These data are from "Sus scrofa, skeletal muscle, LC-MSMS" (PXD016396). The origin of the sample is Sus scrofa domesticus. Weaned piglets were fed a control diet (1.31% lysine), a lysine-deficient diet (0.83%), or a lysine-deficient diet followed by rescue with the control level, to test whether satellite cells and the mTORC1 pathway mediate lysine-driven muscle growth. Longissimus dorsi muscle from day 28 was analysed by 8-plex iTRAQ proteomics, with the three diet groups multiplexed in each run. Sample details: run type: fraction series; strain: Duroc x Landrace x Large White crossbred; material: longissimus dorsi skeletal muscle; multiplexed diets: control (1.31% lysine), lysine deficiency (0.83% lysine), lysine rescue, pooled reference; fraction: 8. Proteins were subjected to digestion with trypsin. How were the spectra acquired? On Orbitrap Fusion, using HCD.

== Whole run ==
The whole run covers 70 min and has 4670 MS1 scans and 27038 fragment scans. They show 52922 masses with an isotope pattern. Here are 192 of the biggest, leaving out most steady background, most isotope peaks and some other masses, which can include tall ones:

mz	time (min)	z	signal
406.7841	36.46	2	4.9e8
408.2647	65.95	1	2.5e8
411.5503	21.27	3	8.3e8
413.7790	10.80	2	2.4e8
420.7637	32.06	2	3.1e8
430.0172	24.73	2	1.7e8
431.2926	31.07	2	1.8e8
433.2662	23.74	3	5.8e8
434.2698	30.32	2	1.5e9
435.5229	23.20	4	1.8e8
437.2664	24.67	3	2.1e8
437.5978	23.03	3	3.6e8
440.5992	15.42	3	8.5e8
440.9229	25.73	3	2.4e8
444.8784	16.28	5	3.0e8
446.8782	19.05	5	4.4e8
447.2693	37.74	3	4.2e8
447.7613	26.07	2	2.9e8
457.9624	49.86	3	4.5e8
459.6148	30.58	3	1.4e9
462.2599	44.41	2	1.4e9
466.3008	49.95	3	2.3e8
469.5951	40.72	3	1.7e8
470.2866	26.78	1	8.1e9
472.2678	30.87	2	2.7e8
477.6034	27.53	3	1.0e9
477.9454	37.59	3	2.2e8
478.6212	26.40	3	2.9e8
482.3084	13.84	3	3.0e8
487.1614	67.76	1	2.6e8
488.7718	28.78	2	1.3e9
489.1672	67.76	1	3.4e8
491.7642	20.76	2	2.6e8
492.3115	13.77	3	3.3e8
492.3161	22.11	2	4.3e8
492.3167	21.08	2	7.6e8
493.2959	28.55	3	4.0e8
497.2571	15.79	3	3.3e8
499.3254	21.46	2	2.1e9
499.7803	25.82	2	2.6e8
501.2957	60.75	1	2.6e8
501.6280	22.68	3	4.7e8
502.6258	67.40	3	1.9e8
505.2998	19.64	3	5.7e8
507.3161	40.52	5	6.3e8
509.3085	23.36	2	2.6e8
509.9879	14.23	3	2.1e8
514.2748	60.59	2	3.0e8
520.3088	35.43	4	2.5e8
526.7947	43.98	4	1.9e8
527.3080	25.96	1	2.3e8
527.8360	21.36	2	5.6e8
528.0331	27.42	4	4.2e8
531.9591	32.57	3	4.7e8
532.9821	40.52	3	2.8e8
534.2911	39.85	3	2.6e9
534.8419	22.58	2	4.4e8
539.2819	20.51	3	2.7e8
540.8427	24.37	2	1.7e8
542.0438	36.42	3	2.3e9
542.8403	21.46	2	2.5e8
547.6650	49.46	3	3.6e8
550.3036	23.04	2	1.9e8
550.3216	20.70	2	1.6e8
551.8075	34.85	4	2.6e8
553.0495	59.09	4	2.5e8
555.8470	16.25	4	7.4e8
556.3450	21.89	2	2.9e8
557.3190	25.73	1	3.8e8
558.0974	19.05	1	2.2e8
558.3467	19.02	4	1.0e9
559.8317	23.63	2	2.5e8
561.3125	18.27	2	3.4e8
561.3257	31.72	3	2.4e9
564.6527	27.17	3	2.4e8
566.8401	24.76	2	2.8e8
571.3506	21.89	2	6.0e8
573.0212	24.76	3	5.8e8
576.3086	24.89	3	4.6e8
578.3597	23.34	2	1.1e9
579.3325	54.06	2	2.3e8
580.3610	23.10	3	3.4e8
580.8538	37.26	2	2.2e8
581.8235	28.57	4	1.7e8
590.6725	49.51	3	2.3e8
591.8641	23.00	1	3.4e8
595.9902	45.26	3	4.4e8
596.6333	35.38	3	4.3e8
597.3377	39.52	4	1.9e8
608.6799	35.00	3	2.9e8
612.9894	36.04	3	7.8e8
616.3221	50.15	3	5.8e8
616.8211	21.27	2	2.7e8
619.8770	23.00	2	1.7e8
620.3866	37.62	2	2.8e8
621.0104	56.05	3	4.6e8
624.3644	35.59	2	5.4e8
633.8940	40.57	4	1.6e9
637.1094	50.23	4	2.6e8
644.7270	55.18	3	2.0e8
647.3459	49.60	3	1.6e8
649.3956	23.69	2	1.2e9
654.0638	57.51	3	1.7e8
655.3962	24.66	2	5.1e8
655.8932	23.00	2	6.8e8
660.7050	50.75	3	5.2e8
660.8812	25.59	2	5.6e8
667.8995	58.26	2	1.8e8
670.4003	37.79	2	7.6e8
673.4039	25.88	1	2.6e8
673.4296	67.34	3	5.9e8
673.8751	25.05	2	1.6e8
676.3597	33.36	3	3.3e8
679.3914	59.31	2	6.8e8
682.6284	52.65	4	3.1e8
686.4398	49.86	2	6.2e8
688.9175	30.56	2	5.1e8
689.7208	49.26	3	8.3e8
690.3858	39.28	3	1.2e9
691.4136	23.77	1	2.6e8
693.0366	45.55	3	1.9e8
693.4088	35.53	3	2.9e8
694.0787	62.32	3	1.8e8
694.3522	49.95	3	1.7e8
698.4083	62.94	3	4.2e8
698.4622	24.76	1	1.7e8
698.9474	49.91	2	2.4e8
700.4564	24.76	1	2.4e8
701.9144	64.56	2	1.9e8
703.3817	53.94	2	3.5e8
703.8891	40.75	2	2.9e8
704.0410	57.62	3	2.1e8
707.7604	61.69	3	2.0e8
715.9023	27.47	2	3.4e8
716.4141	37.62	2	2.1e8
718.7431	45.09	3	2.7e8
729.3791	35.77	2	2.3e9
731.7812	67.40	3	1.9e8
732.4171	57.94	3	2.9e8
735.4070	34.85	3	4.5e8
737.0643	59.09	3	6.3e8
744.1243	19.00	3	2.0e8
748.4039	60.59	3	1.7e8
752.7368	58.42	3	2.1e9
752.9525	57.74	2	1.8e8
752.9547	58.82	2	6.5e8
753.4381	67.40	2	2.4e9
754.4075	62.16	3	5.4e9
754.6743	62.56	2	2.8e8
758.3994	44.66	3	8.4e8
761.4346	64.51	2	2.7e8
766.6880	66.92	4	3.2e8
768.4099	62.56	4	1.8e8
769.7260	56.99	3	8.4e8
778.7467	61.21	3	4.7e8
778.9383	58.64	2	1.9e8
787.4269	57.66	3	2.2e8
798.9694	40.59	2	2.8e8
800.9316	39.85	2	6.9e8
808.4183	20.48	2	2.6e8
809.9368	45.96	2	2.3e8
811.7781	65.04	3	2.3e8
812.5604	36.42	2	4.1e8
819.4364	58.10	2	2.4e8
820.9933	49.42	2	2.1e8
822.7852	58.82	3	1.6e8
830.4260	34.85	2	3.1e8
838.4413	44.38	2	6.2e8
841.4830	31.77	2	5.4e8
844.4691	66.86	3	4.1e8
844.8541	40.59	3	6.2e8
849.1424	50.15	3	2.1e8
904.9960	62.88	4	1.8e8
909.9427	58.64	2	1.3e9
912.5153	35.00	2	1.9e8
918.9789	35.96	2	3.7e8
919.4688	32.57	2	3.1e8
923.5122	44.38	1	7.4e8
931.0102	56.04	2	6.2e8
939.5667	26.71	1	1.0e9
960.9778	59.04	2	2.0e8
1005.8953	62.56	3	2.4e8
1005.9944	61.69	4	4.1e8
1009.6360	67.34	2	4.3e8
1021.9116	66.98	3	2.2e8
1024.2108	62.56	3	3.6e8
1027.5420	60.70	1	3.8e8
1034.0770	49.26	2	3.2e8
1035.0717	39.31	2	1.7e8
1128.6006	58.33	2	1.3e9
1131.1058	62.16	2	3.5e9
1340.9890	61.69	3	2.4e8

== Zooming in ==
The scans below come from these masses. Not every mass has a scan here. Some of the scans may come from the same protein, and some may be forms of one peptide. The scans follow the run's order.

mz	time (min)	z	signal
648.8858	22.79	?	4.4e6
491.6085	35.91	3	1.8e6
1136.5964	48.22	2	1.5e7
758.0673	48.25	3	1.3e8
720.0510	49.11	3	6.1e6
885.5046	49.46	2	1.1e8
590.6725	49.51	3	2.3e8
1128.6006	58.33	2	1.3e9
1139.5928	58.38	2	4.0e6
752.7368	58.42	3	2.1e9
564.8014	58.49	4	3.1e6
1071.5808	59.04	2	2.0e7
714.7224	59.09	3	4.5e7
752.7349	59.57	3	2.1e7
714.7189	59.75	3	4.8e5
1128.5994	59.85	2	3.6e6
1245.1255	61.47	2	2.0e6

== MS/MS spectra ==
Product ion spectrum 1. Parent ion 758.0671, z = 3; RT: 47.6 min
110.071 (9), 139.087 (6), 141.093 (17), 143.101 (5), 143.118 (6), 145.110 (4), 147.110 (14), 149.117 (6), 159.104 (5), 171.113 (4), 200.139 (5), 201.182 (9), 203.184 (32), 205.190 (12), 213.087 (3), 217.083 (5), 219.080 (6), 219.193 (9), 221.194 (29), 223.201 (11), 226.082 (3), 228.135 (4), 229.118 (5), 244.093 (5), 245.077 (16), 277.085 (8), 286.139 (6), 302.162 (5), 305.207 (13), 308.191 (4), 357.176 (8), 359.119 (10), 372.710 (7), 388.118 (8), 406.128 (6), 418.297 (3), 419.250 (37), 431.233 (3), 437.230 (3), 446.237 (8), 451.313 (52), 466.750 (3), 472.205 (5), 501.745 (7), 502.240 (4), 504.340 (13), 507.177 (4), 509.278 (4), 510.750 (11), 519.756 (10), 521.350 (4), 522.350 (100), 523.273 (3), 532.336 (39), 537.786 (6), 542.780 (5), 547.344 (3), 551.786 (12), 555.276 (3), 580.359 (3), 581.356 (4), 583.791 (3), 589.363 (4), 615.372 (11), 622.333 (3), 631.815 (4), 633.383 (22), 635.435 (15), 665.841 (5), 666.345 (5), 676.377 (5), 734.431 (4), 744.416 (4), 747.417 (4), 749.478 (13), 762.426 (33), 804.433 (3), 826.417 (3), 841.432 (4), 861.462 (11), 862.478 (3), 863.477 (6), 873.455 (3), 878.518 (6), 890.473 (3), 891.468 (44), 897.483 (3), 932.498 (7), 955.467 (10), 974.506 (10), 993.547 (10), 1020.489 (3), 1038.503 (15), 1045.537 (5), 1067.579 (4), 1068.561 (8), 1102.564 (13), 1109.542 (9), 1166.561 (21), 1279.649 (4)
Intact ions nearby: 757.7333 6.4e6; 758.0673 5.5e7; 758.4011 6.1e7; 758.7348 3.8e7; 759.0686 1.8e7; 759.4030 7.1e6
Interpretation: [iTRAQ8plex]-NLTEEM[Oxidation]AGLDENIAK[iTRAQ8plex] (99%)
Protein: Myosin-4 (MYH4, Q9TV62)
Labelled peaks: 522.350 is y2, 451.313 is y1, 891.468 is b5, 532.336 is b2, 419.250 is b1, 762.426 is b4, 633.383 is b3, 1166.561 is b8, 245.077 is internal-DE, 635.435 is y3, 1038.503 is b6, 1102.564 is b8-CH4SO, 749.478 is y4, 504.340 is a2, 615.372 is b3-H2O, 974.506 is b6-CH4SO, 993.547 is y6, 359.119 is internal-DEN, 1109.542 is b7, 388.118 is internal-EEM[Oxidation]-H2O, 277.085 is internal-EM[Oxidation], 357.176 is internal-ENI, 863.477 is a5, 406.128 is internal-EEM[Oxidation], 286.139 is internal-GLD, 878.518 is y5, 219.080 is internal-M[Oxidation]A, 143.118 is internal-GL-CO, 229.118 is internal-LD, 217.083 is internal-DE-CO, 244.093 is internal-EN, 1045.537 is b7-CH4SO, 734.431 is a4, 1279.649 is b9, 171.113 is internal-GL, 744.416 is b4-H2O, 873.455 is b5-H2O, 226.082 is internal-EN-H2O, 1020.489 is b6-H2O
Probably mixed in: [iTRAQ8plex]-LEEAGGATSAQIEM[Oxidation]NK[iTRAQ8plex], 3+, precursor 758.40. Ions: 676.377 is b3, 747.417 is b4, 804.433 is b5, 841.432 is y4, 861.462 is b6, 932.498 is b7

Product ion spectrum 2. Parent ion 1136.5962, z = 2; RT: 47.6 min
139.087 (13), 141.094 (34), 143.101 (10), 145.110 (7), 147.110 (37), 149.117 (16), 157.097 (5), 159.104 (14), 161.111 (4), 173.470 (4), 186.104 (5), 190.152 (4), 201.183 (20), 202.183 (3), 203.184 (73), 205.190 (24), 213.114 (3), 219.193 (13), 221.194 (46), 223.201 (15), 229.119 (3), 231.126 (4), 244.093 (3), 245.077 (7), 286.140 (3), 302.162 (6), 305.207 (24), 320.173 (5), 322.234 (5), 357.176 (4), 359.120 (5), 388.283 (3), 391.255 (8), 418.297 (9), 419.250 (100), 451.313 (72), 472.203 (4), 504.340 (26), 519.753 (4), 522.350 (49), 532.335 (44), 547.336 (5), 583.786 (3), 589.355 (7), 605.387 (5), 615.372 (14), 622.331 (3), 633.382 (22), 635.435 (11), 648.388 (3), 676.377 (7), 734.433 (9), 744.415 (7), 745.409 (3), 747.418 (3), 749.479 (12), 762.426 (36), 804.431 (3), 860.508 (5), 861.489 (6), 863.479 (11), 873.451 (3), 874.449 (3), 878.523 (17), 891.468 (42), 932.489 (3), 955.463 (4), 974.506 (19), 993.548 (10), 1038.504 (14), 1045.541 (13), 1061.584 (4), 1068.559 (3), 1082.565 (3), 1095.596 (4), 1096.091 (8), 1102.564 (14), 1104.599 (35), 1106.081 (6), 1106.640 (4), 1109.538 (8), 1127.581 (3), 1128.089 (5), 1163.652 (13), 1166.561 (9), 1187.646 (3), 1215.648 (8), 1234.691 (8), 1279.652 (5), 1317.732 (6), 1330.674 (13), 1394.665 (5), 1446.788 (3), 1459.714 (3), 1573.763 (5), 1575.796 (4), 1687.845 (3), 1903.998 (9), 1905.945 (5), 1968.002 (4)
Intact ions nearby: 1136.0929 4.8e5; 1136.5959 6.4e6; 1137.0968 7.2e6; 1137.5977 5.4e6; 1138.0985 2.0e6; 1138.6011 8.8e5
Same neutral mass as scan 1, in a different charge state and at about the same time. Recurring here: scan 1's b8, b9, y1, y2, y3, y4, y5 and y6.
Interpretation: [iTRAQ8plex]-NLTEEM[Oxidation]AGLDENIAK[iTRAQ8plex] (99%)
Protein: Myosin-4 (MYH4, Q9TV62)
Labelled peaks: 419.250 is b1, 451.313 is y1, 522.350 is y2, 532.335 is b2, 891.468 is b5, 762.426 is b4, 1104.599 is prec-CH4SO^2, 504.340 is a2, 633.382 is b3, 974.506 is b6-CH4SO, 878.523 is y5, 1038.504 is b6, 1102.564 is b8-CH4SO, 615.372 is b3-H2O, 1163.652 is y8, 1045.541 is b7-CH4SO, 1330.674 is b10-CH4SO, 749.479 is y4, 635.435 is y3, 863.479 is a5, 993.548 is y6, 734.433 is a4, 1166.561 is b8, 1109.538 is b7, 391.255 is a1, 1215.648 is b9-CH4SO, 1234.691 is y9, 744.415 is b4-H2O, 245.077 is internal-DE, 861.489 is y5-NH3, 1317.732 is y10-CH4SO, 1573.763 is b12-CH4SO, 860.508 is y5-H2O, 1279.652 is b9, 359.120 is internal-DEN, 1128.089 is prec-NH3^2, 1394.665 is b10, 605.387 is a3, 472.203 is internal-LDEN, 357.176 is internal-ENI, 1106.640 is y7, 874.449 is b5-NH3, 1459.714 is b11-CH4SO, 229.119 is internal-LD, 745.409 is b4-NH3, 1127.581 is prec-H2O^2, 873.451 is b5-H2O, 286.140 is internal-GLD, 244.093 is internal-EN
Probably mixed in: [iTRAQ8plex]-LEEAGGATSAQIEM[Oxidation]NK[iTRAQ8plex], 2+, precursor 1137.09. Ions: 547.336 is b2, 676.377 is b3, 747.418 is b4, 804.431 is b5, 932.489 is b7

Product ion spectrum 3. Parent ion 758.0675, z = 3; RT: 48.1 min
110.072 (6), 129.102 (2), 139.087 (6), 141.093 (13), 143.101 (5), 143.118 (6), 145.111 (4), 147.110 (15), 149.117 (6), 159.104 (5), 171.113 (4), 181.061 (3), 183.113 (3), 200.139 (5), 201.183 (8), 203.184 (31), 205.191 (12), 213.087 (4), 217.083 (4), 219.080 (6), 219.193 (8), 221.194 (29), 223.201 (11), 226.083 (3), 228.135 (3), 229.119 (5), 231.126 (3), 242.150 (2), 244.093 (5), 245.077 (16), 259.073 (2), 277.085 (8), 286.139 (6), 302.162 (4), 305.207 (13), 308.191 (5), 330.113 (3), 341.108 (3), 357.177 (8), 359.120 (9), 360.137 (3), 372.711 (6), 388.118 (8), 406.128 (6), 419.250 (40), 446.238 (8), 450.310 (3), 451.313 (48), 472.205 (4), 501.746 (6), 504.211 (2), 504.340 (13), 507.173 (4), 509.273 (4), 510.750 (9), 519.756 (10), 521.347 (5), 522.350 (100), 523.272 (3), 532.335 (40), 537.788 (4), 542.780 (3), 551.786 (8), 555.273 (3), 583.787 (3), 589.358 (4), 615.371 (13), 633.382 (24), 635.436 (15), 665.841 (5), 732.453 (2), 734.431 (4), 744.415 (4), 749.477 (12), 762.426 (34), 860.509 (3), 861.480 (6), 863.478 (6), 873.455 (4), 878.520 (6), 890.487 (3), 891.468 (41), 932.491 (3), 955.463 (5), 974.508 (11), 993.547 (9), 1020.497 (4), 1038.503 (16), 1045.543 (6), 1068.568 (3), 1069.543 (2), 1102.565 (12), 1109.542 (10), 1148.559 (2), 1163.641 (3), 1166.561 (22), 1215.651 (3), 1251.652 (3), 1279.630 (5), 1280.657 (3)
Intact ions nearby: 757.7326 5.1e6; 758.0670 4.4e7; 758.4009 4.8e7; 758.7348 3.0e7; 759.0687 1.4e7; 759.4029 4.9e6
The same precursor as scan 1 and at about the same time. Recurring here: that scan's b8, b9, y1, y2, y3, y4, y5 and y6.
Interpretation: [iTRAQ8plex]-NLTEEM[Oxidation]AGLDENIAK[iTRAQ8plex] (99%)
Protein: Myosin-4 (MYH4, Q9TV62)
Labelled peaks: 522.350 is y2, 451.313 is y1, 891.468 is b5, 419.250 is b1, 532.335 is b2, 762.426 is b4, 633.382 is b3, 1166.561 is b8, 1038.503 is b6, 245.077 is internal-DE, 635.436 is y3, 504.340 is a2, 615.371 is b3-H2O, 749.477 is y4, 1102.565 is b8-CH4SO, 974.508 is b6-CH4SO, 1109.542 is b7, 993.547 is y6, 359.120 is internal-DEN, 357.177 is internal-ENI, 277.085 is internal-EM[Oxidation], 219.080 is internal-M[Oxidation]A, 143.118 is internal-GL-CO, 878.520 is y5, 286.139 is internal-GLD, 863.478 is a5, 406.128 is internal-EEM[Oxidation], 1045.543 is b7-CH4SO, 244.093 is internal-EN, 229.119 is internal-LD, 1279.630 is b9, 734.431 is a4, 744.415 is b4-H2O, 217.083 is internal-DE-CO, 171.113 is internal-GL, 507.173 is internal-TEEM[Oxidation], 1020.497 is b6-H2O, 873.455 is b5-H2O, 341.108 is internal-DEN-H2O, 226.083 is internal-EN-H2O, 360.137 is internal-TEE, 860.509 is y5-H2O, 1251.652 is a9, 1215.651 is b9-CH4SO, 1163.641 is y8, 1148.559 is b8-H2O, 732.453 is y4-NH3, 259.073 is internal-EM[Oxidation]-H2O, 242.150 is internal-AGL

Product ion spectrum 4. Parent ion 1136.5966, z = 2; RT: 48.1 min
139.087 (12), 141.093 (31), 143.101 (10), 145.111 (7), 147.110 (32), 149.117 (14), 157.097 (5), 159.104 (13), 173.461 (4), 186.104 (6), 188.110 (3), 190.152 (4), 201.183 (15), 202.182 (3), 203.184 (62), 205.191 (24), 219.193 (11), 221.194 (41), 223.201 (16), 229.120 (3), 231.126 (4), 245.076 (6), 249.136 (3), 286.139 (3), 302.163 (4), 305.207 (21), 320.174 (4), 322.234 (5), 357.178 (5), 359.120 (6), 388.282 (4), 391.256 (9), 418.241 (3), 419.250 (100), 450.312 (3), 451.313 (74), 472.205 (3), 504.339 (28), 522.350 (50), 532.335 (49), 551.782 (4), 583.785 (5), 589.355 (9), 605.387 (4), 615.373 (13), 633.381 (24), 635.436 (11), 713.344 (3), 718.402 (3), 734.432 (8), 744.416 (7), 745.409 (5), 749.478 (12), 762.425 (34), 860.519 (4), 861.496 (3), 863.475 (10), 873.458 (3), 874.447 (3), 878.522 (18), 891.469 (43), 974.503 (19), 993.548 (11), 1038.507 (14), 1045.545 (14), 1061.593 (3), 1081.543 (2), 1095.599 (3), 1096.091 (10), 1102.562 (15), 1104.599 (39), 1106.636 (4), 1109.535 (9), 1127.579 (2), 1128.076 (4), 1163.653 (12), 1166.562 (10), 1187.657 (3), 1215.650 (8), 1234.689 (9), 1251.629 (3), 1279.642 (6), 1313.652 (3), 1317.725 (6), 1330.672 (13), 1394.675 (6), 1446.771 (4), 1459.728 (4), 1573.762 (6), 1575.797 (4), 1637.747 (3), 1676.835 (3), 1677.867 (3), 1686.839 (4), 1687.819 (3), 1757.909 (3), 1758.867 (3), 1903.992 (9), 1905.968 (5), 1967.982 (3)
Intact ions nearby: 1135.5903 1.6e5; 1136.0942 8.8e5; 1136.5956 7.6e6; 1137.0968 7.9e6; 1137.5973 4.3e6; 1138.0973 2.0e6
The same precursor as scan 2. Shared peaks include that scan's y2, y3, y4, y5, y6, y7, y8 and y9.
Interpretation: [iTRAQ8plex]-NLTEEM[Oxidation]AGLDENIAK[iTRAQ8plex] (99%)
Protein: Myosin-4 (MYH4, Q9TV62)
Labelled peaks: 419.250 is b1, 451.313 is y1, 522.350 is y2, 532.335 is b2, 891.469 is b5, 1104.599 is prec-CH4SO^2, 762.425 is b4, 504.339 is a2, 633.381 is b3, 974.503 is b6-CH4SO, 878.522 is y5, 1102.562 is b8-CH4SO, 1045.545 is b7-CH4SO, 1038.507 is b6, 615.373 is b3-H2O, 1330.672 is b10-CH4SO, 749.478 is y4, 1163.653 is y8, 993.548 is y6, 635.436 is y3, 1166.562 is b8, 863.475 is a5, 391.256 is a1, 1109.535 is b7, 1234.689 is y9, 734.432 is a4, 1215.650 is b9-CH4SO, 744.416 is b4-H2O, 1317.725 is y10-CH4SO, 1394.675 is b10, 359.120 is internal-DEN, 1279.642 is b9, 1573.762 is b12-CH4SO, 245.076 is internal-DE, 357.178 is internal-ENI, 745.409 is b4-NH3, 1575.797 is y12-CH4SO, 605.387 is a3, 860.519 is y5-H2O, 1686.839 is b13-CH4SO, 1128.076 is prec-NH3^2, 1106.636 is y7, 1446.771 is y11-CH4SO, 861.496 is y5-NH3, 874.447 is b5-NH3, 873.458 is b5-H2O, 286.139 is internal-GLD, 1637.747 is b12, 1081.543 is a7, 1127.579 is prec-H2O^2

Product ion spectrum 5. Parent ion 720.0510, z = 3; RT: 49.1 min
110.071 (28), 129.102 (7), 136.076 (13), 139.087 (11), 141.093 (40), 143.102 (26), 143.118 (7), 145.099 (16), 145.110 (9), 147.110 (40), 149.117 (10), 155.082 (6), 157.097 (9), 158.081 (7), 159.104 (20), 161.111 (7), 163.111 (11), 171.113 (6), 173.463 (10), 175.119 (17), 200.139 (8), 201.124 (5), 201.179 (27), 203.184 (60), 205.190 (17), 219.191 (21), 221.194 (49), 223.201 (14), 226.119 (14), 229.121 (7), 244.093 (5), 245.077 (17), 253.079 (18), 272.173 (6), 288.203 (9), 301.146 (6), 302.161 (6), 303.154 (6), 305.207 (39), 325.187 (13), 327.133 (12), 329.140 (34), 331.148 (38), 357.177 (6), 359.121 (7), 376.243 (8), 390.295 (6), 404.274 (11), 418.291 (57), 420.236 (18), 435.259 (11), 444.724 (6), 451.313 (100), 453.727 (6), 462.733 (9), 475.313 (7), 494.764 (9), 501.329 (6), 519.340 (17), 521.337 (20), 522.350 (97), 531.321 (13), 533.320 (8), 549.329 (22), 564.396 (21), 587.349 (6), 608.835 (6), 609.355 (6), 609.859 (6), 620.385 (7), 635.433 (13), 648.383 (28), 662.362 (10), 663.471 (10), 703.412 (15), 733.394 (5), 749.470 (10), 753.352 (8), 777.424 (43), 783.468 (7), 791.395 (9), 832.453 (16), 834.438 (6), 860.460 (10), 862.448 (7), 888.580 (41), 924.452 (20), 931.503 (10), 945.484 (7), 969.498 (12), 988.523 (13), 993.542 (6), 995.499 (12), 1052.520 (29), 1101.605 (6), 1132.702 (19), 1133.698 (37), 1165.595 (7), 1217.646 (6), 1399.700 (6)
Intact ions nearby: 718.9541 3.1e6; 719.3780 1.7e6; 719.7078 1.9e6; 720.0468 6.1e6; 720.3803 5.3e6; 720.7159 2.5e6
Relative to scan 2, this peptide measures about 114.05 Da lighter. The peaks in common include scan 2's y1, y2, y3, y4 and y6. Shifted by that mass: scan 2's b2 to 418.291 (b1 here), b3 to 519.340 (b2 here), b4 to 648.383 (b3 here), b5 to 777.424 (b4 here), b6 to 924.452 (b5 here).
Interpretation: [iTRAQ8plex]-LTEEM[Oxidation]AGLDENIAK[iTRAQ8plex] (99%)
Protein: Myosin-4 (MYH4, Q9TV62)
Labelled peaks: 451.313 is y1, 522.350 is y2, 418.291 is b1, 777.424 is b4, 305.207 is tag ion, 1052.520 is b7, 648.383 is b3, 924.452 is b5, 519.340 is b2, 635.433 is y3, 995.499 is b6, 860.460 is b5-CH4SO, 749.470 is y4, 1165.595 is b8, 620.385 is a3, 1101.605 is b8-CH4SO, 501.329 is b2-H2O, 608.835 is y9-H2O^2, 993.542 is y6, 390.295 is a1, 1217.646 is y9-NH3

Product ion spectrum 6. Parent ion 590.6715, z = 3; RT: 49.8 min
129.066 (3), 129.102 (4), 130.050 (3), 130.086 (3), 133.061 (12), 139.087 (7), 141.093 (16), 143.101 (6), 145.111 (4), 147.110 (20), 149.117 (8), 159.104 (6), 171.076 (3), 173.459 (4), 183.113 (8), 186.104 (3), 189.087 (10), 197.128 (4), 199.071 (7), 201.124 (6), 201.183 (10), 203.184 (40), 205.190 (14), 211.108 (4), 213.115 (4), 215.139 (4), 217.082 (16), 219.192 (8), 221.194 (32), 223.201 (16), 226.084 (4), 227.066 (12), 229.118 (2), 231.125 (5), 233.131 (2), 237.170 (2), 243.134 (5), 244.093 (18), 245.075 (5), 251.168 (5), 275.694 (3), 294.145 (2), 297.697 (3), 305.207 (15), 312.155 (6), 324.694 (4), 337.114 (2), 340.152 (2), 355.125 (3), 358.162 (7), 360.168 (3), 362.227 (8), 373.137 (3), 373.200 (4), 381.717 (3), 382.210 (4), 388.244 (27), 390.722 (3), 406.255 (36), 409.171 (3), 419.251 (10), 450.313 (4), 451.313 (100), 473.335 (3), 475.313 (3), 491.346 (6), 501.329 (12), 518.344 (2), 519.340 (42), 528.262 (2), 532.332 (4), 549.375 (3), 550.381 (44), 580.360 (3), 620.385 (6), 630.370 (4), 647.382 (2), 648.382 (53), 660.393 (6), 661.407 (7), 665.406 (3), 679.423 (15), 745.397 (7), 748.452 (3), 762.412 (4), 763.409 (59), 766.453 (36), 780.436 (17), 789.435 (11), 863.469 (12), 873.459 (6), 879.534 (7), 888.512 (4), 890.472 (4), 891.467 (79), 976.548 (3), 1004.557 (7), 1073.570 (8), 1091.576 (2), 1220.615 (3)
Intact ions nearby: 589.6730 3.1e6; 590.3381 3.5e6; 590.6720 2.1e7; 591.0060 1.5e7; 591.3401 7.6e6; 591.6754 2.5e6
Interpretation: [iTRAQ8plex]-TLEDQLSEVK[iTRAQ8plex] (99%)
Protein: Myosin-4 (MYH4, Q9TV62)
Labelled peaks: 451.313 is y1, 891.467 is b5, 763.409 is b4, 648.382 is b3, 550.381 is y2, 519.340 is b2, 766.453 is y4, 406.255 is b1, 305.207 is tag ion, 679.423 is y3, 227.066 is internal-ED-H2O, 863.469 is a5, 501.329 is b2-H2O, 1073.570 is b7-H2O, 1004.557 is b6, 661.407 is y3-H2O, 745.397 is b4-H2O, 879.534 is y5, 620.385 is a3, 491.346 is a2, 873.459 is b5-H2O, 245.075 is internal-ED, 243.134 is internal-LE, 630.370 is b3-H2O, 748.452 is y4-H2O, 275.694 is y2^2, 1220.615 is b8, 976.548 is a6, 1091.576 is b7

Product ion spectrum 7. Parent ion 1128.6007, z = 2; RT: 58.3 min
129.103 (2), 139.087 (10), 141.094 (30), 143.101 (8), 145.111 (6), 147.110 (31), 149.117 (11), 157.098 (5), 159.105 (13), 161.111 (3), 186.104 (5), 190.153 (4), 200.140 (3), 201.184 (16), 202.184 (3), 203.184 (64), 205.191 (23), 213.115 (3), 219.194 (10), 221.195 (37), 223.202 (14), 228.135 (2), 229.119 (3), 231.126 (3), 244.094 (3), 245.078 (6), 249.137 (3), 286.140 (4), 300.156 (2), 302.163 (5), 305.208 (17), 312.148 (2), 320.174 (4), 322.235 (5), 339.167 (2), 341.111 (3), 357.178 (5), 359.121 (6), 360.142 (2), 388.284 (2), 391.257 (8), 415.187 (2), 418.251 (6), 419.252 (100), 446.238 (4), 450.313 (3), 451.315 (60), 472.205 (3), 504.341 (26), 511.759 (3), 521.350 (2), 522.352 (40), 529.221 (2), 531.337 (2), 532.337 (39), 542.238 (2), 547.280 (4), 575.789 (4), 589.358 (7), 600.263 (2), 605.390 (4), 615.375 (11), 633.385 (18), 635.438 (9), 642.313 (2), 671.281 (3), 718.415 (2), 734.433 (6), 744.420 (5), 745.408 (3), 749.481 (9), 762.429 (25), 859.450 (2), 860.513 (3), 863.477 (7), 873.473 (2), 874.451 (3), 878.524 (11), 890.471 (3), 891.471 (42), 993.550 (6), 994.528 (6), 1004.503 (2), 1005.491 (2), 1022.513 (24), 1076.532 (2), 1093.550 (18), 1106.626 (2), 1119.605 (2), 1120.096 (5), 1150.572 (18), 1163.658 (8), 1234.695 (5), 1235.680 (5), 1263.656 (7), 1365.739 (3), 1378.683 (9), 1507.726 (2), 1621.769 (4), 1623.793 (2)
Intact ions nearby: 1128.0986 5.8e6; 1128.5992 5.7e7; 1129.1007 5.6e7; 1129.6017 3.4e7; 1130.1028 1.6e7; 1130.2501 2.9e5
Against scan 2, the neutral mass is about 15.99 Da lighter. Recurring here: that scan's y2, y3, y4, y5, y6, y7, y8 and y9. Moved by the same mass: scan 2's b6 to 1022.513, b7 to 1093.550, b8 to 1150.572, b9 to 1263.656, b10 to 1378.683.
Interpretation: [iTRAQ8plex]-NLTEEMAGLDENIAK[iTRAQ8plex] (99%)
Protein: Myosin-4 (MYH4, Q9TV62)
Labelled peaks: 419.252 is b1, 451.315 is y1, 891.471 is b5, 522.352 is y2, 532.337 is b2, 504.341 is a2, 762.429 is b4, 1022.513 is b6, 1093.550 is b7, 633.385 is b3, 1150.572 is b8, 615.375 is b3-H2O, 878.524 is y5, 635.438 is y3, 1378.683 is b10, 749.481 is y4, 391.257 is a1, 1163.658 is y8, 863.477 is a5, 1263.656 is b9, 245.078 is internal-DE, 993.550 is y6, 359.121 is internal-DEN, 734.433 is a4, 357.178 is internal-ENI, 1234.695 is y9, 744.420 is b4-H2O, 1120.096 is prec-NH3^2, 1621.769 is b12, 605.390 is a3, 286.140 is internal-GLD, 874.451 is b5-NH3, 229.119 is internal-LD, 860.513 is y5-H2O, 745.408 is b4-NH3, 1365.739 is y10, 472.205 is internal-LDEN, 244.094 is internal-EN, 341.111 is internal-DEN-H2O, 200.140 is internal-NI-CO, 1119.605 is prec-H2O^2, 1106.626 is y7, 1507.726 is b11, 1005.491 is b6-NH3, 228.135 is internal-NI, 360.142 is internal-TEE, 339.167 is internal-ENI-H2O, 1004.503 is b6-H2O, 1076.532 is b7-NH3

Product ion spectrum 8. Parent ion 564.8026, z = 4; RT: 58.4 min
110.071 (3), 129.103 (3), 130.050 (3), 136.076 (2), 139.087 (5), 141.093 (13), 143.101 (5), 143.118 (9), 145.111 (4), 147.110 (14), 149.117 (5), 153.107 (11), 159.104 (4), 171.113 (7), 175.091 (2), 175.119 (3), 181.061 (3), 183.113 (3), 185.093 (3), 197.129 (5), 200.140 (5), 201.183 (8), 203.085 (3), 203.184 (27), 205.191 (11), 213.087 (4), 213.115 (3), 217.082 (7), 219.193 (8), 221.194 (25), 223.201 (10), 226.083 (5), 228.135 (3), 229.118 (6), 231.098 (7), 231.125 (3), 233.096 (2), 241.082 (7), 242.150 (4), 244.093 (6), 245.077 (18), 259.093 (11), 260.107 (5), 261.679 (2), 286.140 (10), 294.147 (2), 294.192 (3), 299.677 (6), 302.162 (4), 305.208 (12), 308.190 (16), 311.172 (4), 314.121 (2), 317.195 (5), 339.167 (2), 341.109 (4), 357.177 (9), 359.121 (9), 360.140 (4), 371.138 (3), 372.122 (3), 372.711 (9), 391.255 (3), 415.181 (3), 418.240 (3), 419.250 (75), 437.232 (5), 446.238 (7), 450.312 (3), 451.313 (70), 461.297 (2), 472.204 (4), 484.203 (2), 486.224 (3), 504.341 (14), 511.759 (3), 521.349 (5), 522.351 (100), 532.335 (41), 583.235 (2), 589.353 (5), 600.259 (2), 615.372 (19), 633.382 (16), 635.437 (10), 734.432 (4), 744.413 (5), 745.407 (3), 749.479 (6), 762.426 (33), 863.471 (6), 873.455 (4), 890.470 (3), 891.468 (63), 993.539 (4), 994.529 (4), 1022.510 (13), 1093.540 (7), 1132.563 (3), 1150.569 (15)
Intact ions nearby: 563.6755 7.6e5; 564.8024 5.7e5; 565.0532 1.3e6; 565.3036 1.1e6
The same neutral mass as scan 7, in a different charge state and at about the same time. The peaks in common include that scan's b6, b7, b8, y1, y2, y3, y4 and y6.
Interpretation: [iTRAQ8plex]-NLTEEMAGLDENIAK[iTRAQ8plex] (99%)
Protein: Myosin-4 (MYH4, Q9TV62)
Labelled peaks: 522.351 is y2, 419.250 is b1, 451.313 is y1, 891.468 is b5, 532.335 is b2, 762.426 is b4, 615.372 is b3-H2O, 245.077 is internal-DE, 633.382 is b3, 1150.569 is b8, 504.341 is a2, 1022.510 is b6, 305.208 is tag ion, 259.093 is internal-EE, 635.437 is y3, 143.118 is internal-GL-CO, 357.177 is internal-ENI, 171.113 is internal-GL, 231.098 is internal-TE, 217.082 is internal-DE-CO, 1093.540 is b7, 241.082 is internal-EE-H2O, 229.118 is internal-LD, 863.471 is a5, 244.093 is internal-EN, 749.479 is y4, 226.083 is internal-EN-H2O, 744.413 is b4-H2O, 213.087 is internal-TE-H2O, 873.455 is b5-H2O, 360.140 is internal-TEE, 993.539 is y6, 734.432 is a4, 242.150 is internal-AGL, 391.255 is a1, 203.085 is internal-MA, 745.407 is b4-NH3, 1132.563 is b8-H2O, 415.181 is internal-GLDE, 261.679 is y2^2

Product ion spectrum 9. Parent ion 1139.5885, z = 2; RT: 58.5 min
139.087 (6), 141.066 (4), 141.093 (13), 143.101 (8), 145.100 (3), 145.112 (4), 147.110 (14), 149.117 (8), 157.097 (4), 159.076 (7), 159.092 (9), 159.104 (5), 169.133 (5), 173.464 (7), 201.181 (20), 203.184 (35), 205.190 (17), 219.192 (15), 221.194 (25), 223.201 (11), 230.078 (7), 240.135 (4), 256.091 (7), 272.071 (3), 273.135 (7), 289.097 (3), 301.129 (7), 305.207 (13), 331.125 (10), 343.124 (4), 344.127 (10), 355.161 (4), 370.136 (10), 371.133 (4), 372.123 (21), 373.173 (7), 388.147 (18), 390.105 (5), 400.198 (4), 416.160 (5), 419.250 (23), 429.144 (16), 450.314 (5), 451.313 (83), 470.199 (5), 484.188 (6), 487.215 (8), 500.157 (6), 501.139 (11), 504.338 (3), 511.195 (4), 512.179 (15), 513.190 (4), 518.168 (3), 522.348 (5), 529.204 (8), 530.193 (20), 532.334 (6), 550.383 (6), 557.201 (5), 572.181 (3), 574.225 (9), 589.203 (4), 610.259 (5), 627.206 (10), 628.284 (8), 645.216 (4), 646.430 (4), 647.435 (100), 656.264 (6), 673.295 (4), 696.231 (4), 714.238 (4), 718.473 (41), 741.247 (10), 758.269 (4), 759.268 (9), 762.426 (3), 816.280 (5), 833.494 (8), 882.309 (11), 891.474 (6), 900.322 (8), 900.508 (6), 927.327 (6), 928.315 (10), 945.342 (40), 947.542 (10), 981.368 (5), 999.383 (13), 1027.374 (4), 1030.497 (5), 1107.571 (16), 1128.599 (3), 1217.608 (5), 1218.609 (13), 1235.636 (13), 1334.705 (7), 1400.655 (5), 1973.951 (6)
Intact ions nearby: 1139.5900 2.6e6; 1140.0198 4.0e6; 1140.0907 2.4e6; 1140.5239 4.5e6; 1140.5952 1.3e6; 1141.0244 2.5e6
Interpretation: [iTRAQ8plex]-NLTEEMAGLDENIAK[iTRAQ8plex], carrying a sodium ion in place of a proton (+21.982 Da) at an undetermined site (40%); else none of these (60%)
Protein: Myosin-4 (MYH4, Q9TV62), if the peptide is right
Labelled peaks: 451.313 is y1, 419.250 is b1, 900.508 is y5, 891.474 is b5, 532.334 is b2, 522.348 is y2, 504.338 is a2, 762.426 is b4, 1128.599 is y7

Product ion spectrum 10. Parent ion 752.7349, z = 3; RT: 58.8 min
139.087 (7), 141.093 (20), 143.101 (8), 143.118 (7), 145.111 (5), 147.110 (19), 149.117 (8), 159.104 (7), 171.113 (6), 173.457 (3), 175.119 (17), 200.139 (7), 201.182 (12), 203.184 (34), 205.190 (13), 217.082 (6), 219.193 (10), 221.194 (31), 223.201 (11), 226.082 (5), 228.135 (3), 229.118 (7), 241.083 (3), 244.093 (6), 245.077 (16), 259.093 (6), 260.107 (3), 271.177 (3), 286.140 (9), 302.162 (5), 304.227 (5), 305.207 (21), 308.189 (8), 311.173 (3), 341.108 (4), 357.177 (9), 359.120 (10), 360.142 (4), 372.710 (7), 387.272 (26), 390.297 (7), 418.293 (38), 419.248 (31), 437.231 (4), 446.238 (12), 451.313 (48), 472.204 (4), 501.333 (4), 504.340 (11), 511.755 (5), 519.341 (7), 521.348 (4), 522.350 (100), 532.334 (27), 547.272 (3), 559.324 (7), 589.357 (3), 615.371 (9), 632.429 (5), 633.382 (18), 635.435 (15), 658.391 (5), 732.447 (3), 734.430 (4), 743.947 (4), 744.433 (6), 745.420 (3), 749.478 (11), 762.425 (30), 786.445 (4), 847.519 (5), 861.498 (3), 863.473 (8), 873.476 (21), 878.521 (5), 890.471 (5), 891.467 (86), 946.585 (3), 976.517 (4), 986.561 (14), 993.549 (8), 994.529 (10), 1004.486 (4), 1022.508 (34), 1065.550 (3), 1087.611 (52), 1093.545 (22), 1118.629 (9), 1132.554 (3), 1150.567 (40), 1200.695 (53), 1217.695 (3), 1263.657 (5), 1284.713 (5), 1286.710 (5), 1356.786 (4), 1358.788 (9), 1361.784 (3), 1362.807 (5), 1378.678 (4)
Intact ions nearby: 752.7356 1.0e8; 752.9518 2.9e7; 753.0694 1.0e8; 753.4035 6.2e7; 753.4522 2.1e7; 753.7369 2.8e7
The same neutral mass as scan 8, at another charge and at about the same time. Shared peaks include that scan's b6, b7, b8, y1, y2, y3, y4 and y6.
Interpretation: [iTRAQ8plex]-NLTEEMAGLDENIAK[iTRAQ8plex] (99%)
Protein: Myosin-4 (MYH4, Q9TV62)
Labelled peaks: 522.350 is y2, 891.467 is b5, 451.313 is y1, 1150.567 is b8, 1022.508 is b6, 419.248 is b1, 762.425 is b4, 532.334 is b2, 1093.545 is b7, 633.382 is b3, 245.077 is internal-DE, 635.435 is y3, 749.478 is y4, 504.340 is a2, 359.120 is internal-DEN, 286.140 is internal-GLD, 615.371 is b3-H2O, 357.177 is internal-ENI, 863.473 is a5, 993.549 is y6, 229.118 is internal-LD, 143.118 is internal-GL-CO, 200.139 is internal-NI-CO, 171.113 is internal-GL, 217.082 is internal-DE-CO, 259.093 is internal-EE, 244.093 is internal-EN, 878.521 is y5, 226.082 is internal-EN-H2O, 1263.657 is b9, 976.517 is y6-NH3, 1004.486 is b6-H2O, 472.204 is internal-LDEN, 1378.678 is b10, 734.430 is a4, 341.108 is internal-DEN-H2O, 861.498 is y5-NH3, 1132.554 is b8-H2O, 260.107 is internal-MAG, 228.135 is internal-NI, 732.447 is y4-NH3, 241.083 is internal-EE-H2O, 1065.550 is a7
Probably mixed in: [iTRAQ8plex]-ITLSQVGDVLR, 2+, precursor 752.95. Ions: 175.119 is y1, 387.272 is y3, 519.341 is b2, 632.429 is b3, 786.445 is y7, 847.519 is b5, 873.476 is y8, 946.585 is b6, 986.561 is y9, 1087.611 is y10, 1118.629 is b8, 1217.695 is b9

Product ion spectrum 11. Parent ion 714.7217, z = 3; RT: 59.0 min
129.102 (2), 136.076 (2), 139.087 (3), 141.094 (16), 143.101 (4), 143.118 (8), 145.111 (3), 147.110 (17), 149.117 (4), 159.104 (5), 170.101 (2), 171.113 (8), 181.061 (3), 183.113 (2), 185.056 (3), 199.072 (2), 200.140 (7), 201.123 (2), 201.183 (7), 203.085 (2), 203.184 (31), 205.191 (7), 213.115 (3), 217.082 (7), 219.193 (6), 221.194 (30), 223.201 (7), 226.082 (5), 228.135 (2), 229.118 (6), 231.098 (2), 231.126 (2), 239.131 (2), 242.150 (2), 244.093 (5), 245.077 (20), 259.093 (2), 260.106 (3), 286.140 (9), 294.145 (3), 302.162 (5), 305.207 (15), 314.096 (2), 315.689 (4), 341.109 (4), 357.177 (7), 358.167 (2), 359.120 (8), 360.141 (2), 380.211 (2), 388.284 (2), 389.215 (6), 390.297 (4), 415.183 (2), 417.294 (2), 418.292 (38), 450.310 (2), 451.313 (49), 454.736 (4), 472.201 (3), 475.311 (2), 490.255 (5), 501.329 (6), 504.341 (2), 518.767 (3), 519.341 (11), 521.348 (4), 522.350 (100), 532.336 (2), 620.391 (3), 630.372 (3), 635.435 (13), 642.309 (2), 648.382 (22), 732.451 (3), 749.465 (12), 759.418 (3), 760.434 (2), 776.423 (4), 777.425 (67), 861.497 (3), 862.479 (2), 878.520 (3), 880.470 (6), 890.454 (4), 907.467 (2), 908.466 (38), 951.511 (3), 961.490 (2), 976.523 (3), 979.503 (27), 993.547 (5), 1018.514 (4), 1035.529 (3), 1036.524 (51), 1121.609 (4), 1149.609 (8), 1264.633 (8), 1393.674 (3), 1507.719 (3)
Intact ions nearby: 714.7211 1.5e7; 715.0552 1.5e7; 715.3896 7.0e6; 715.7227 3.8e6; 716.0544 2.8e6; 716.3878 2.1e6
Relative to scan 5, the neutral mass is about 15.99 Da lighter. Recurring here: scan 5's b1, b2, b3, b4, y1, y2, y3 and y6. Moved by the same mass: that scan's b5 to 908.466, b6 to 979.503, b7 to 1036.524, b8 to 1149.609.
Interpretation: [iTRAQ8plex]-LTEEMAGLDENIAK[iTRAQ8plex] (99%)
Protein: Myosin-4 (MYH4, Q9TV62)
Labelled peaks: 522.350 is y2, 777.425 is b4, 1036.524 is b7, 451.313 is y1, 418.292 is b1, 908.466 is b5, 979.503 is b6, 648.382 is b3, 245.077 is internal-DE, 635.435 is y3, 519.341 is b2, 286.140 is internal-GLD, 143.118 is internal-GL-CO, 1149.609 is b8, 1264.633 is b9, 359.120 is internal-DEN, 171.113 is internal-GL, 357.177 is internal-ENI, 200.140 is internal-NI-CO, 217.082 is internal-DE-CO, 501.329 is b2-H2O, 229.118 is internal-LD, 880.470 is a5, 244.093 is internal-EN, 226.082 is internal-EN-H2O, 993.547 is y6, 890.454 is b5-H2O, 390.297 is a1, 1018.514 is b7-H2O, 341.109 is internal-DEN-H2O, 1121.609 is a8, 976.523 is y6-NH3, 878.520 is y5, 759.418 is b4-H2O, 630.372 is b3-H2O, 1507.719 is b11, 472.201 is internal-LDEN, 861.497 is y5-NH3, 1393.674 is b10, 951.511 is a6, 620.391 is a3, 260.106 is internal-MAG, 732.451 is y4-NH3, 228.135 is internal-NI, 360.141 is internal-TEE, 242.150 is internal-AGL, 203.085 is internal-MA, 259.093 is internal-EE, 961.490 is b6-H2O, 504.341 is y2-H2O, 415.183 is internal-GLDE, 201.123 is internal-LD-CO, 231.098 is internal-TE

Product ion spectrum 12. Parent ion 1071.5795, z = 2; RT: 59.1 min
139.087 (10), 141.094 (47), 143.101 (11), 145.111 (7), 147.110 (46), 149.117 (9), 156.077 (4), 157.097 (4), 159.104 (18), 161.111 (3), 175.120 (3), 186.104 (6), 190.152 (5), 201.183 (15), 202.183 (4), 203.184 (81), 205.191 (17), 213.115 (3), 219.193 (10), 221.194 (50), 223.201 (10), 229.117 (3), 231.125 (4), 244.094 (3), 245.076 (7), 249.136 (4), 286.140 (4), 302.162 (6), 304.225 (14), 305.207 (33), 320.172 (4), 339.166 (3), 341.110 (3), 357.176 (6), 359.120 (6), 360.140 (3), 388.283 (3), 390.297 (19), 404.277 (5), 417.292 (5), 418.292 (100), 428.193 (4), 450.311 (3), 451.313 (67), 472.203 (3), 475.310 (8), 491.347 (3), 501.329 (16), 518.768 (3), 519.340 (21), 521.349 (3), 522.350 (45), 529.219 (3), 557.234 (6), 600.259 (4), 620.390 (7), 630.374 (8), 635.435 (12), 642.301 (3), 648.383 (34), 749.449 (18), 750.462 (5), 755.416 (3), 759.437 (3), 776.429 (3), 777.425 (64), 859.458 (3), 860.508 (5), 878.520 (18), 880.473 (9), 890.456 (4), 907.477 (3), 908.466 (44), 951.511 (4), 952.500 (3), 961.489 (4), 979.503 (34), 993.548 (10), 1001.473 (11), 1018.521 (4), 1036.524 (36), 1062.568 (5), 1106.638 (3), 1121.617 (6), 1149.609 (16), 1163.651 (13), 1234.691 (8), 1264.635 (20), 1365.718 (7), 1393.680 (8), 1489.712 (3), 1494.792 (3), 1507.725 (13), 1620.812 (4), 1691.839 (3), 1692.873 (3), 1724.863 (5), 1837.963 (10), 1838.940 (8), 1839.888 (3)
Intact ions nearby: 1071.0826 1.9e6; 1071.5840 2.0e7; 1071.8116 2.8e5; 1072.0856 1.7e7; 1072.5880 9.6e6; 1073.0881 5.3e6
The same neutral mass as scan 11, in a different charge state and at about the same time. Shared peaks include that scan's b9, b10, b11, y1, y2, y3, y5 and y6.
Interpretation: [iTRAQ8plex]-LTEEMAGLDENIAK[iTRAQ8plex] (99%)
Protein: Myosin-4 (MYH4, Q9TV62)
Labelled peaks: 418.292 is b1, 451.313 is y1, 777.425 is b4, 522.350 is y2, 908.466 is b5, 1036.524 is b7, 648.383 is b3, 979.503 is b6, 519.340 is b2, 1264.635 is b9, 390.297 is a1, 878.520 is y5, 1149.609 is b8, 501.329 is b2-H2O, 1507.725 is b11, 1163.651 is y8, 635.435 is y3, 993.548 is y6, 880.473 is a5, 1234.691 is y9, 630.374 is b3-H2O, 1393.680 is b10, 620.390 is a3, 245.076 is internal-DE, 1365.718 is y10, 357.176 is internal-ENI, 359.120 is internal-DEN, 1121.617 is a8, 860.508 is y5-H2O, 1062.568 is prec-H2O^2, 1724.863 is y13, 1620.812 is b12, 951.511 is a6, 286.140 is internal-GLD, 890.456 is b5-H2O, 1018.521 is b7-H2O, 961.489 is b6-H2O, 1106.638 is y7, 1691.839 is b13, 491.347 is a2, 472.203 is internal-LDEN, 341.110 is internal-DEN-H2O, 1489.712 is b11-H2O, 360.140 is internal-TEE, 244.094 is internal-EN, 339.166 is internal-ENI-H2O, 229.117 is internal-LD

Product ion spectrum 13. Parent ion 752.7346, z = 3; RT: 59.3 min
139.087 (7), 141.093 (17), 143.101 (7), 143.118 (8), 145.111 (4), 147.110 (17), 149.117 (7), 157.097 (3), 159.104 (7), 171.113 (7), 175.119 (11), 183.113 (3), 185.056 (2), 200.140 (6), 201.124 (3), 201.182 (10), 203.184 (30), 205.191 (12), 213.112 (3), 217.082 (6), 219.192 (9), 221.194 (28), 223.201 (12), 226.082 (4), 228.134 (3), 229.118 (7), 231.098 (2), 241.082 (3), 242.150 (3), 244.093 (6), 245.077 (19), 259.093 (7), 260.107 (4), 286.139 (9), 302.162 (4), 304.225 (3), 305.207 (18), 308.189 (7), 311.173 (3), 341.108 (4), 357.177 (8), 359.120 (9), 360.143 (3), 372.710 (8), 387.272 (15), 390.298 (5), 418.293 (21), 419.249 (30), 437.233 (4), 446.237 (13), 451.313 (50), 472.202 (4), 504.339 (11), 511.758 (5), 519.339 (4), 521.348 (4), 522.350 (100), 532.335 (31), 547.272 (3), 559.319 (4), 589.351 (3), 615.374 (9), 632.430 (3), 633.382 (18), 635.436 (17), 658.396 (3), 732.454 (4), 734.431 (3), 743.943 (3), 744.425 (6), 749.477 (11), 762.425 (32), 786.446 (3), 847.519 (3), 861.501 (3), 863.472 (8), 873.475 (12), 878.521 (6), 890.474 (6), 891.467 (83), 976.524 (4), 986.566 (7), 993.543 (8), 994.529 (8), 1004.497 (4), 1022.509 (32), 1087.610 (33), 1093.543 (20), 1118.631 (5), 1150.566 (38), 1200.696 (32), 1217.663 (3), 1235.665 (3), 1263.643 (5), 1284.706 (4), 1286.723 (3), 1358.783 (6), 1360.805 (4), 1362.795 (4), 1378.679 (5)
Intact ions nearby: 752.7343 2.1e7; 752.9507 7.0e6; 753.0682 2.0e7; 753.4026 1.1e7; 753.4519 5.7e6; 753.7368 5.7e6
The same neutral mass as scan 8, in a different charge state. The peaks in common include that scan's b6, b7, b8, y1, y2, y3, y4 and y6.
Interpretation: [iTRAQ8plex]-NLTEEMAGLDENIAK[iTRAQ8plex] (99%)
Protein: Myosin-4 (MYH4, Q9TV62)
Labelled peaks: 522.350 is y2, 891.467 is b5, 451.313 is y1, 1150.566 is b8, 1022.509 is b6, 762.425 is b4, 532.335 is b2, 419.249 is b1, 1093.543 is b7, 245.077 is internal-DE, 633.382 is b3, 635.436 is y3, 504.339 is a2, 749.477 is y4, 359.120 is internal-DEN, 615.374 is b3-H2O, 286.139 is internal-GLD, 357.177 is internal-ENI, 863.472 is a5, 143.118 is internal-GL-CO, 993.543 is y6, 259.093 is internal-EE, 171.113 is internal-GL, 229.118 is internal-LD, 200.140 is internal-NI-CO, 878.521 is y5, 217.082 is internal-DE-CO, 244.093 is internal-EN, 744.425 is b4-H2O, 1263.643 is b9, 1378.679 is b10, 226.082 is internal-EN-H2O, 976.524 is y6-NH3, 1004.497 is b6-H2O, 341.108 is internal-DEN-H2O, 472.202 is internal-LDEN, 732.454 is y4-NH3, 734.431 is a4, 861.501 is y5-NH3, 228.134 is internal-NI, 1217.663 is y9-NH3, 241.082 is internal-EE-H2O, 242.150 is internal-AGL, 201.124 is internal-LD-CO, 231.098 is internal-TE
Probably mixed in: [iTRAQ8plex]-ITLSQVGDVLR, 2+, precursor 752.95. Ions: 175.119 is y1, 387.272 is y3, 519.339 is b2, 559.319 is y5, 786.446 is y7, 847.519 is b5, 873.475 is y8, 1087.610 is y10, 1118.631 is b8

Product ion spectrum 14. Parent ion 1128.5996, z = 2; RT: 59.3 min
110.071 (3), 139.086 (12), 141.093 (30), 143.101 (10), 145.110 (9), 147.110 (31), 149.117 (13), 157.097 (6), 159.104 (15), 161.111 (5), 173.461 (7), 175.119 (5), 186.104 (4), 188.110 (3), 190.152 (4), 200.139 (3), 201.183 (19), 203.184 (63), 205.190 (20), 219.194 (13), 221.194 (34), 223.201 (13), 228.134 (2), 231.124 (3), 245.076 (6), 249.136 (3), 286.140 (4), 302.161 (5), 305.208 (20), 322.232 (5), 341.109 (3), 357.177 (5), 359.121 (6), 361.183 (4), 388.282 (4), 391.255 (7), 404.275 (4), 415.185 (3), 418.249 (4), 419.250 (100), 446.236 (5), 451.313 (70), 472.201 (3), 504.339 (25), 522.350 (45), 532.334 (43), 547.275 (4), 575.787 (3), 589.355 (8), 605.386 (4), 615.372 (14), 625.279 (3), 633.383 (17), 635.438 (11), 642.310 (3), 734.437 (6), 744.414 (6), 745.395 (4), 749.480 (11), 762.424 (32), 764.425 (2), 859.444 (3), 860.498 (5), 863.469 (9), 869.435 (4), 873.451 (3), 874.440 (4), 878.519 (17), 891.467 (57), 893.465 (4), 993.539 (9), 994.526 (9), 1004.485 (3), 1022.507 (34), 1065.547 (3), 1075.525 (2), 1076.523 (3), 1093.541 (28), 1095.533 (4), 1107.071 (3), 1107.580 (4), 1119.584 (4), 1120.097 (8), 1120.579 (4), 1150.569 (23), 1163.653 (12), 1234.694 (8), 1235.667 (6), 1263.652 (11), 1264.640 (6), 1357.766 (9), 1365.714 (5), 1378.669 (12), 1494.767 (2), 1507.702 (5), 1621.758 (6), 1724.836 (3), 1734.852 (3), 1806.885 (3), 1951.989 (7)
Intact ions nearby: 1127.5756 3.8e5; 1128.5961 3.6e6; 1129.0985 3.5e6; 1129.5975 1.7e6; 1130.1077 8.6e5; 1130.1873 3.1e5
Same neutral mass as scan 10, in a different charge state. The peaks in common include that scan's b9, b10, y1, y2, y3, y4, y5 and y6.
Interpretation: [iTRAQ8plex]-NLTEEMAGLDENIAK[iTRAQ8plex] (99%)
Protein: Myosin-4 (MYH4, Q9TV62)
Labelled peaks: 419.250 is b1, 451.313 is y1, 891.467 is b5, 522.350 is y2, 532.334 is b2, 1022.507 is b6, 762.424 is b4, 1093.541 is b7, 504.339 is a2, 1150.569 is b8, 633.383 is b3, 878.519 is y5, 615.372 is b3-H2O, 1378.669 is b10, 1163.653 is y8, 1263.652 is b9, 749.480 is y4, 635.438 is y3, 863.469 is a5, 993.539 is y6, 1120.097 is prec-NH3^2, 1234.694 is y9, 391.255 is a1, 744.414 is b4-H2O, 1621.758 is b12, 245.076 is internal-DE, 860.498 is y5-H2O, 1507.702 is b11, 1365.714 is y10, 357.177 is internal-ENI, 745.395 is b4-NH3, 1119.584 is prec-H2O^2, 874.440 is b5-NH3, 286.140 is internal-GLD, 605.386 is a3, 472.201 is internal-LDEN, 1004.485 is b6-H2O, 200.139 is internal-NI-CO, 1734.852 is b13, 1724.836 is y13, 873.451 is b5-H2O, 1065.547 is a7, 1076.523 is b7-NH3, 1075.525 is b7-H2O, 1494.767 is y11, 228.134 is internal-NI

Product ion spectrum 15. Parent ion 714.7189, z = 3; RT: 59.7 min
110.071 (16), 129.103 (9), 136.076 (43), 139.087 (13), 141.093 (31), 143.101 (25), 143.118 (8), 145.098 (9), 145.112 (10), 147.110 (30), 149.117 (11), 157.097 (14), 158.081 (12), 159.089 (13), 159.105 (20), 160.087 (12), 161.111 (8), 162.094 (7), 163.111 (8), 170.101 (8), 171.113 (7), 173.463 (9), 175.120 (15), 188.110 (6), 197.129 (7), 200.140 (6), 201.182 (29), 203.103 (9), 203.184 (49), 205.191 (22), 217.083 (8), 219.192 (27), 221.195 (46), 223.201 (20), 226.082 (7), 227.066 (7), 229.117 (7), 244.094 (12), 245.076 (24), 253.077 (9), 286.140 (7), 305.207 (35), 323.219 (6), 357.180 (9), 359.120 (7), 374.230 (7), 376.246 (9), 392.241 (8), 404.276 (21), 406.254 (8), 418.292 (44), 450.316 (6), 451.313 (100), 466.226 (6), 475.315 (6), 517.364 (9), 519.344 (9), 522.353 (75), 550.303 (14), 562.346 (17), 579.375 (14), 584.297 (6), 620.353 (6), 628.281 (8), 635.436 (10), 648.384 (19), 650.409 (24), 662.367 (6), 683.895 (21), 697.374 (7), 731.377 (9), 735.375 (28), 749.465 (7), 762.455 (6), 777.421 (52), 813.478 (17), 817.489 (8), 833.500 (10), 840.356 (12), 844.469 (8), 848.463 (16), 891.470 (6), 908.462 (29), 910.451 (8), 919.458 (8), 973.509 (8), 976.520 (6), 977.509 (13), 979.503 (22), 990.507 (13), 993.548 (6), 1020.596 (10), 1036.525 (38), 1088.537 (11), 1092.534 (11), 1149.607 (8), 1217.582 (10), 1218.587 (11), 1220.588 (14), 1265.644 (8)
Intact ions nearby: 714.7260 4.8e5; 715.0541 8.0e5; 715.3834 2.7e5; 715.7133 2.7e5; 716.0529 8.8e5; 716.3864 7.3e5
Same precursor as scan 11. The peaks in common include that scan's b5, b6, b7, b8, y1, y2, y3 and y6.
Interpretation: [iTRAQ8plex]-LTEEMAGLDENIAK[iTRAQ8plex] (99%)
Protein: Myosin-4 (MYH4, Q9TV62)
Labelled peaks: 451.313 is y1, 522.353 is y2, 777.421 is b4, 418.292 is b1, 1036.525 is b7, 908.462 is b5, 979.503 is b6, 648.384 is b3, 635.436 is y3, 519.344 is b2, 1149.607 is b8, 286.140 is internal-GLD, 359.120 is internal-DEN, 993.548 is y6, 976.520 is y6-NH3

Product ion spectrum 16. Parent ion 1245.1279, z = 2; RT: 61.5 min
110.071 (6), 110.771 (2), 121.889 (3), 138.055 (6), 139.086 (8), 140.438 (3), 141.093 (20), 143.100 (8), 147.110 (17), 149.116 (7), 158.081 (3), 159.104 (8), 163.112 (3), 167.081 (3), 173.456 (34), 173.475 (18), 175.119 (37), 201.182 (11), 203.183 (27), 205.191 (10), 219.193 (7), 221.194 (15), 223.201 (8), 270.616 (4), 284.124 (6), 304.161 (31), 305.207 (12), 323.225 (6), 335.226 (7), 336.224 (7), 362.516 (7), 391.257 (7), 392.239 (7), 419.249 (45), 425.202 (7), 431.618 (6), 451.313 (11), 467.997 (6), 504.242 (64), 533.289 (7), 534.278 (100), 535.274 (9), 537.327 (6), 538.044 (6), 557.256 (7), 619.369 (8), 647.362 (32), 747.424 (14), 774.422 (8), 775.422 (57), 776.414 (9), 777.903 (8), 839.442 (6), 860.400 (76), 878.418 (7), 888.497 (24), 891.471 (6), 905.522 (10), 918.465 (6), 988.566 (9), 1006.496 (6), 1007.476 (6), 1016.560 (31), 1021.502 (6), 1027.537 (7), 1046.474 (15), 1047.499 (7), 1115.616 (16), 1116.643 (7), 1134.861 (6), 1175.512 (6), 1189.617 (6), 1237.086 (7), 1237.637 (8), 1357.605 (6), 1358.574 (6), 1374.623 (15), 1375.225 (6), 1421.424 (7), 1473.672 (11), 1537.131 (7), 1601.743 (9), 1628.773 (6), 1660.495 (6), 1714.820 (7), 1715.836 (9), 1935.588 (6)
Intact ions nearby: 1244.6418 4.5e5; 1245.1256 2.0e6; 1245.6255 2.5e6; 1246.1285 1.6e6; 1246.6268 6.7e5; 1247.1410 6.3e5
Interpretation: [iTRAQ8plex]-NDLQLQVQAEADGLADAEER (99%)
Protein: Myosin-4 (MYH4, Q9TV62)
Labelled peaks: 534.278 is b2, 860.400 is y8, 504.242 is y4, 775.422 is b4, 419.249 is b1, 175.119 is y1, 647.362 is b3, 304.161 is y2, 1016.560 is b6, 888.497 is b5, 1115.616 is b7, 1374.623 is y13, 1046.474 is y10, 747.424 is a4, 1473.672 is y14, 1715.836 is y16 isotope, 1601.743 is y15, 988.566 is a6, 619.369 is a3, 391.257 is a1, 1714.820 is y16, 1357.605 is y13-NH3, 1175.512 is y11

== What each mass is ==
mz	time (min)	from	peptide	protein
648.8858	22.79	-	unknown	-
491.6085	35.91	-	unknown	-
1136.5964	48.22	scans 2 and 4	[iTRAQ8plex]-NLTEEM[Oxidation]AGLDENIAK[iTRAQ8plex]	MYH4
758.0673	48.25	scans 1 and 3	[iTRAQ8plex]-NLTEEM[Oxidation]AGLDENIAK[iTRAQ8plex]	MYH4
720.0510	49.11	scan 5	[iTRAQ8plex]-LTEEM[Oxidation]AGLDENIAK[iTRAQ8plex]	MYH4
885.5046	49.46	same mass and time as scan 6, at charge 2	[iTRAQ8plex]-TLEDQLSEVK[iTRAQ8plex]	MYH4
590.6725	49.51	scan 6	[iTRAQ8plex]-TLEDQLSEVK[iTRAQ8plex]	MYH4
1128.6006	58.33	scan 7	[iTRAQ8plex]-NLTEEMAGLDENIAK[iTRAQ8plex]	MYH4
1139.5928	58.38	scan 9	[iTRAQ8plex]-NLTEEMAGLDENIAK[iTRAQ8plex], carrying a sodium ion in place of a proton (+21.982 Da) at an undetermined site (only a guess)	MYH4, if the peptide is right
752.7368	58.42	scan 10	[iTRAQ8plex]-NLTEEMAGLDENIAK[iTRAQ8plex]	MYH4
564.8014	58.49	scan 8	[iTRAQ8plex]-NLTEEMAGLDENIAK[iTRAQ8plex]	MYH4
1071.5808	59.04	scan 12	[iTRAQ8plex]-LTEEMAGLDENIAK[iTRAQ8plex]	MYH4
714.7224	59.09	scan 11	[iTRAQ8plex]-LTEEMAGLDENIAK[iTRAQ8plex]	MYH4
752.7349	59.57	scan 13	[iTRAQ8plex]-NLTEEMAGLDENIAK[iTRAQ8plex]	MYH4
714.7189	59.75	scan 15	[iTRAQ8plex]-LTEEMAGLDENIAK[iTRAQ8plex]	MYH4
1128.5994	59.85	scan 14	[iTRAQ8plex]-NLTEEMAGLDENIAK[iTRAQ8plex]	MYH4
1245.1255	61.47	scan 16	[iTRAQ8plex]-NDLQLQVQAEADGLADAEER	MYH4

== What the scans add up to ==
- Scans 1, 2, 3, 4, 5, 6, 7, 8, 10, 11, 12, 13, 14, 15 and 16: 4 peptides of Myosin-4 (MYH4, Q9TV62). These scans cover residues 887-906, 979-993 and 1253-1262 of its 1937 residues. Scan 9 may belong here too.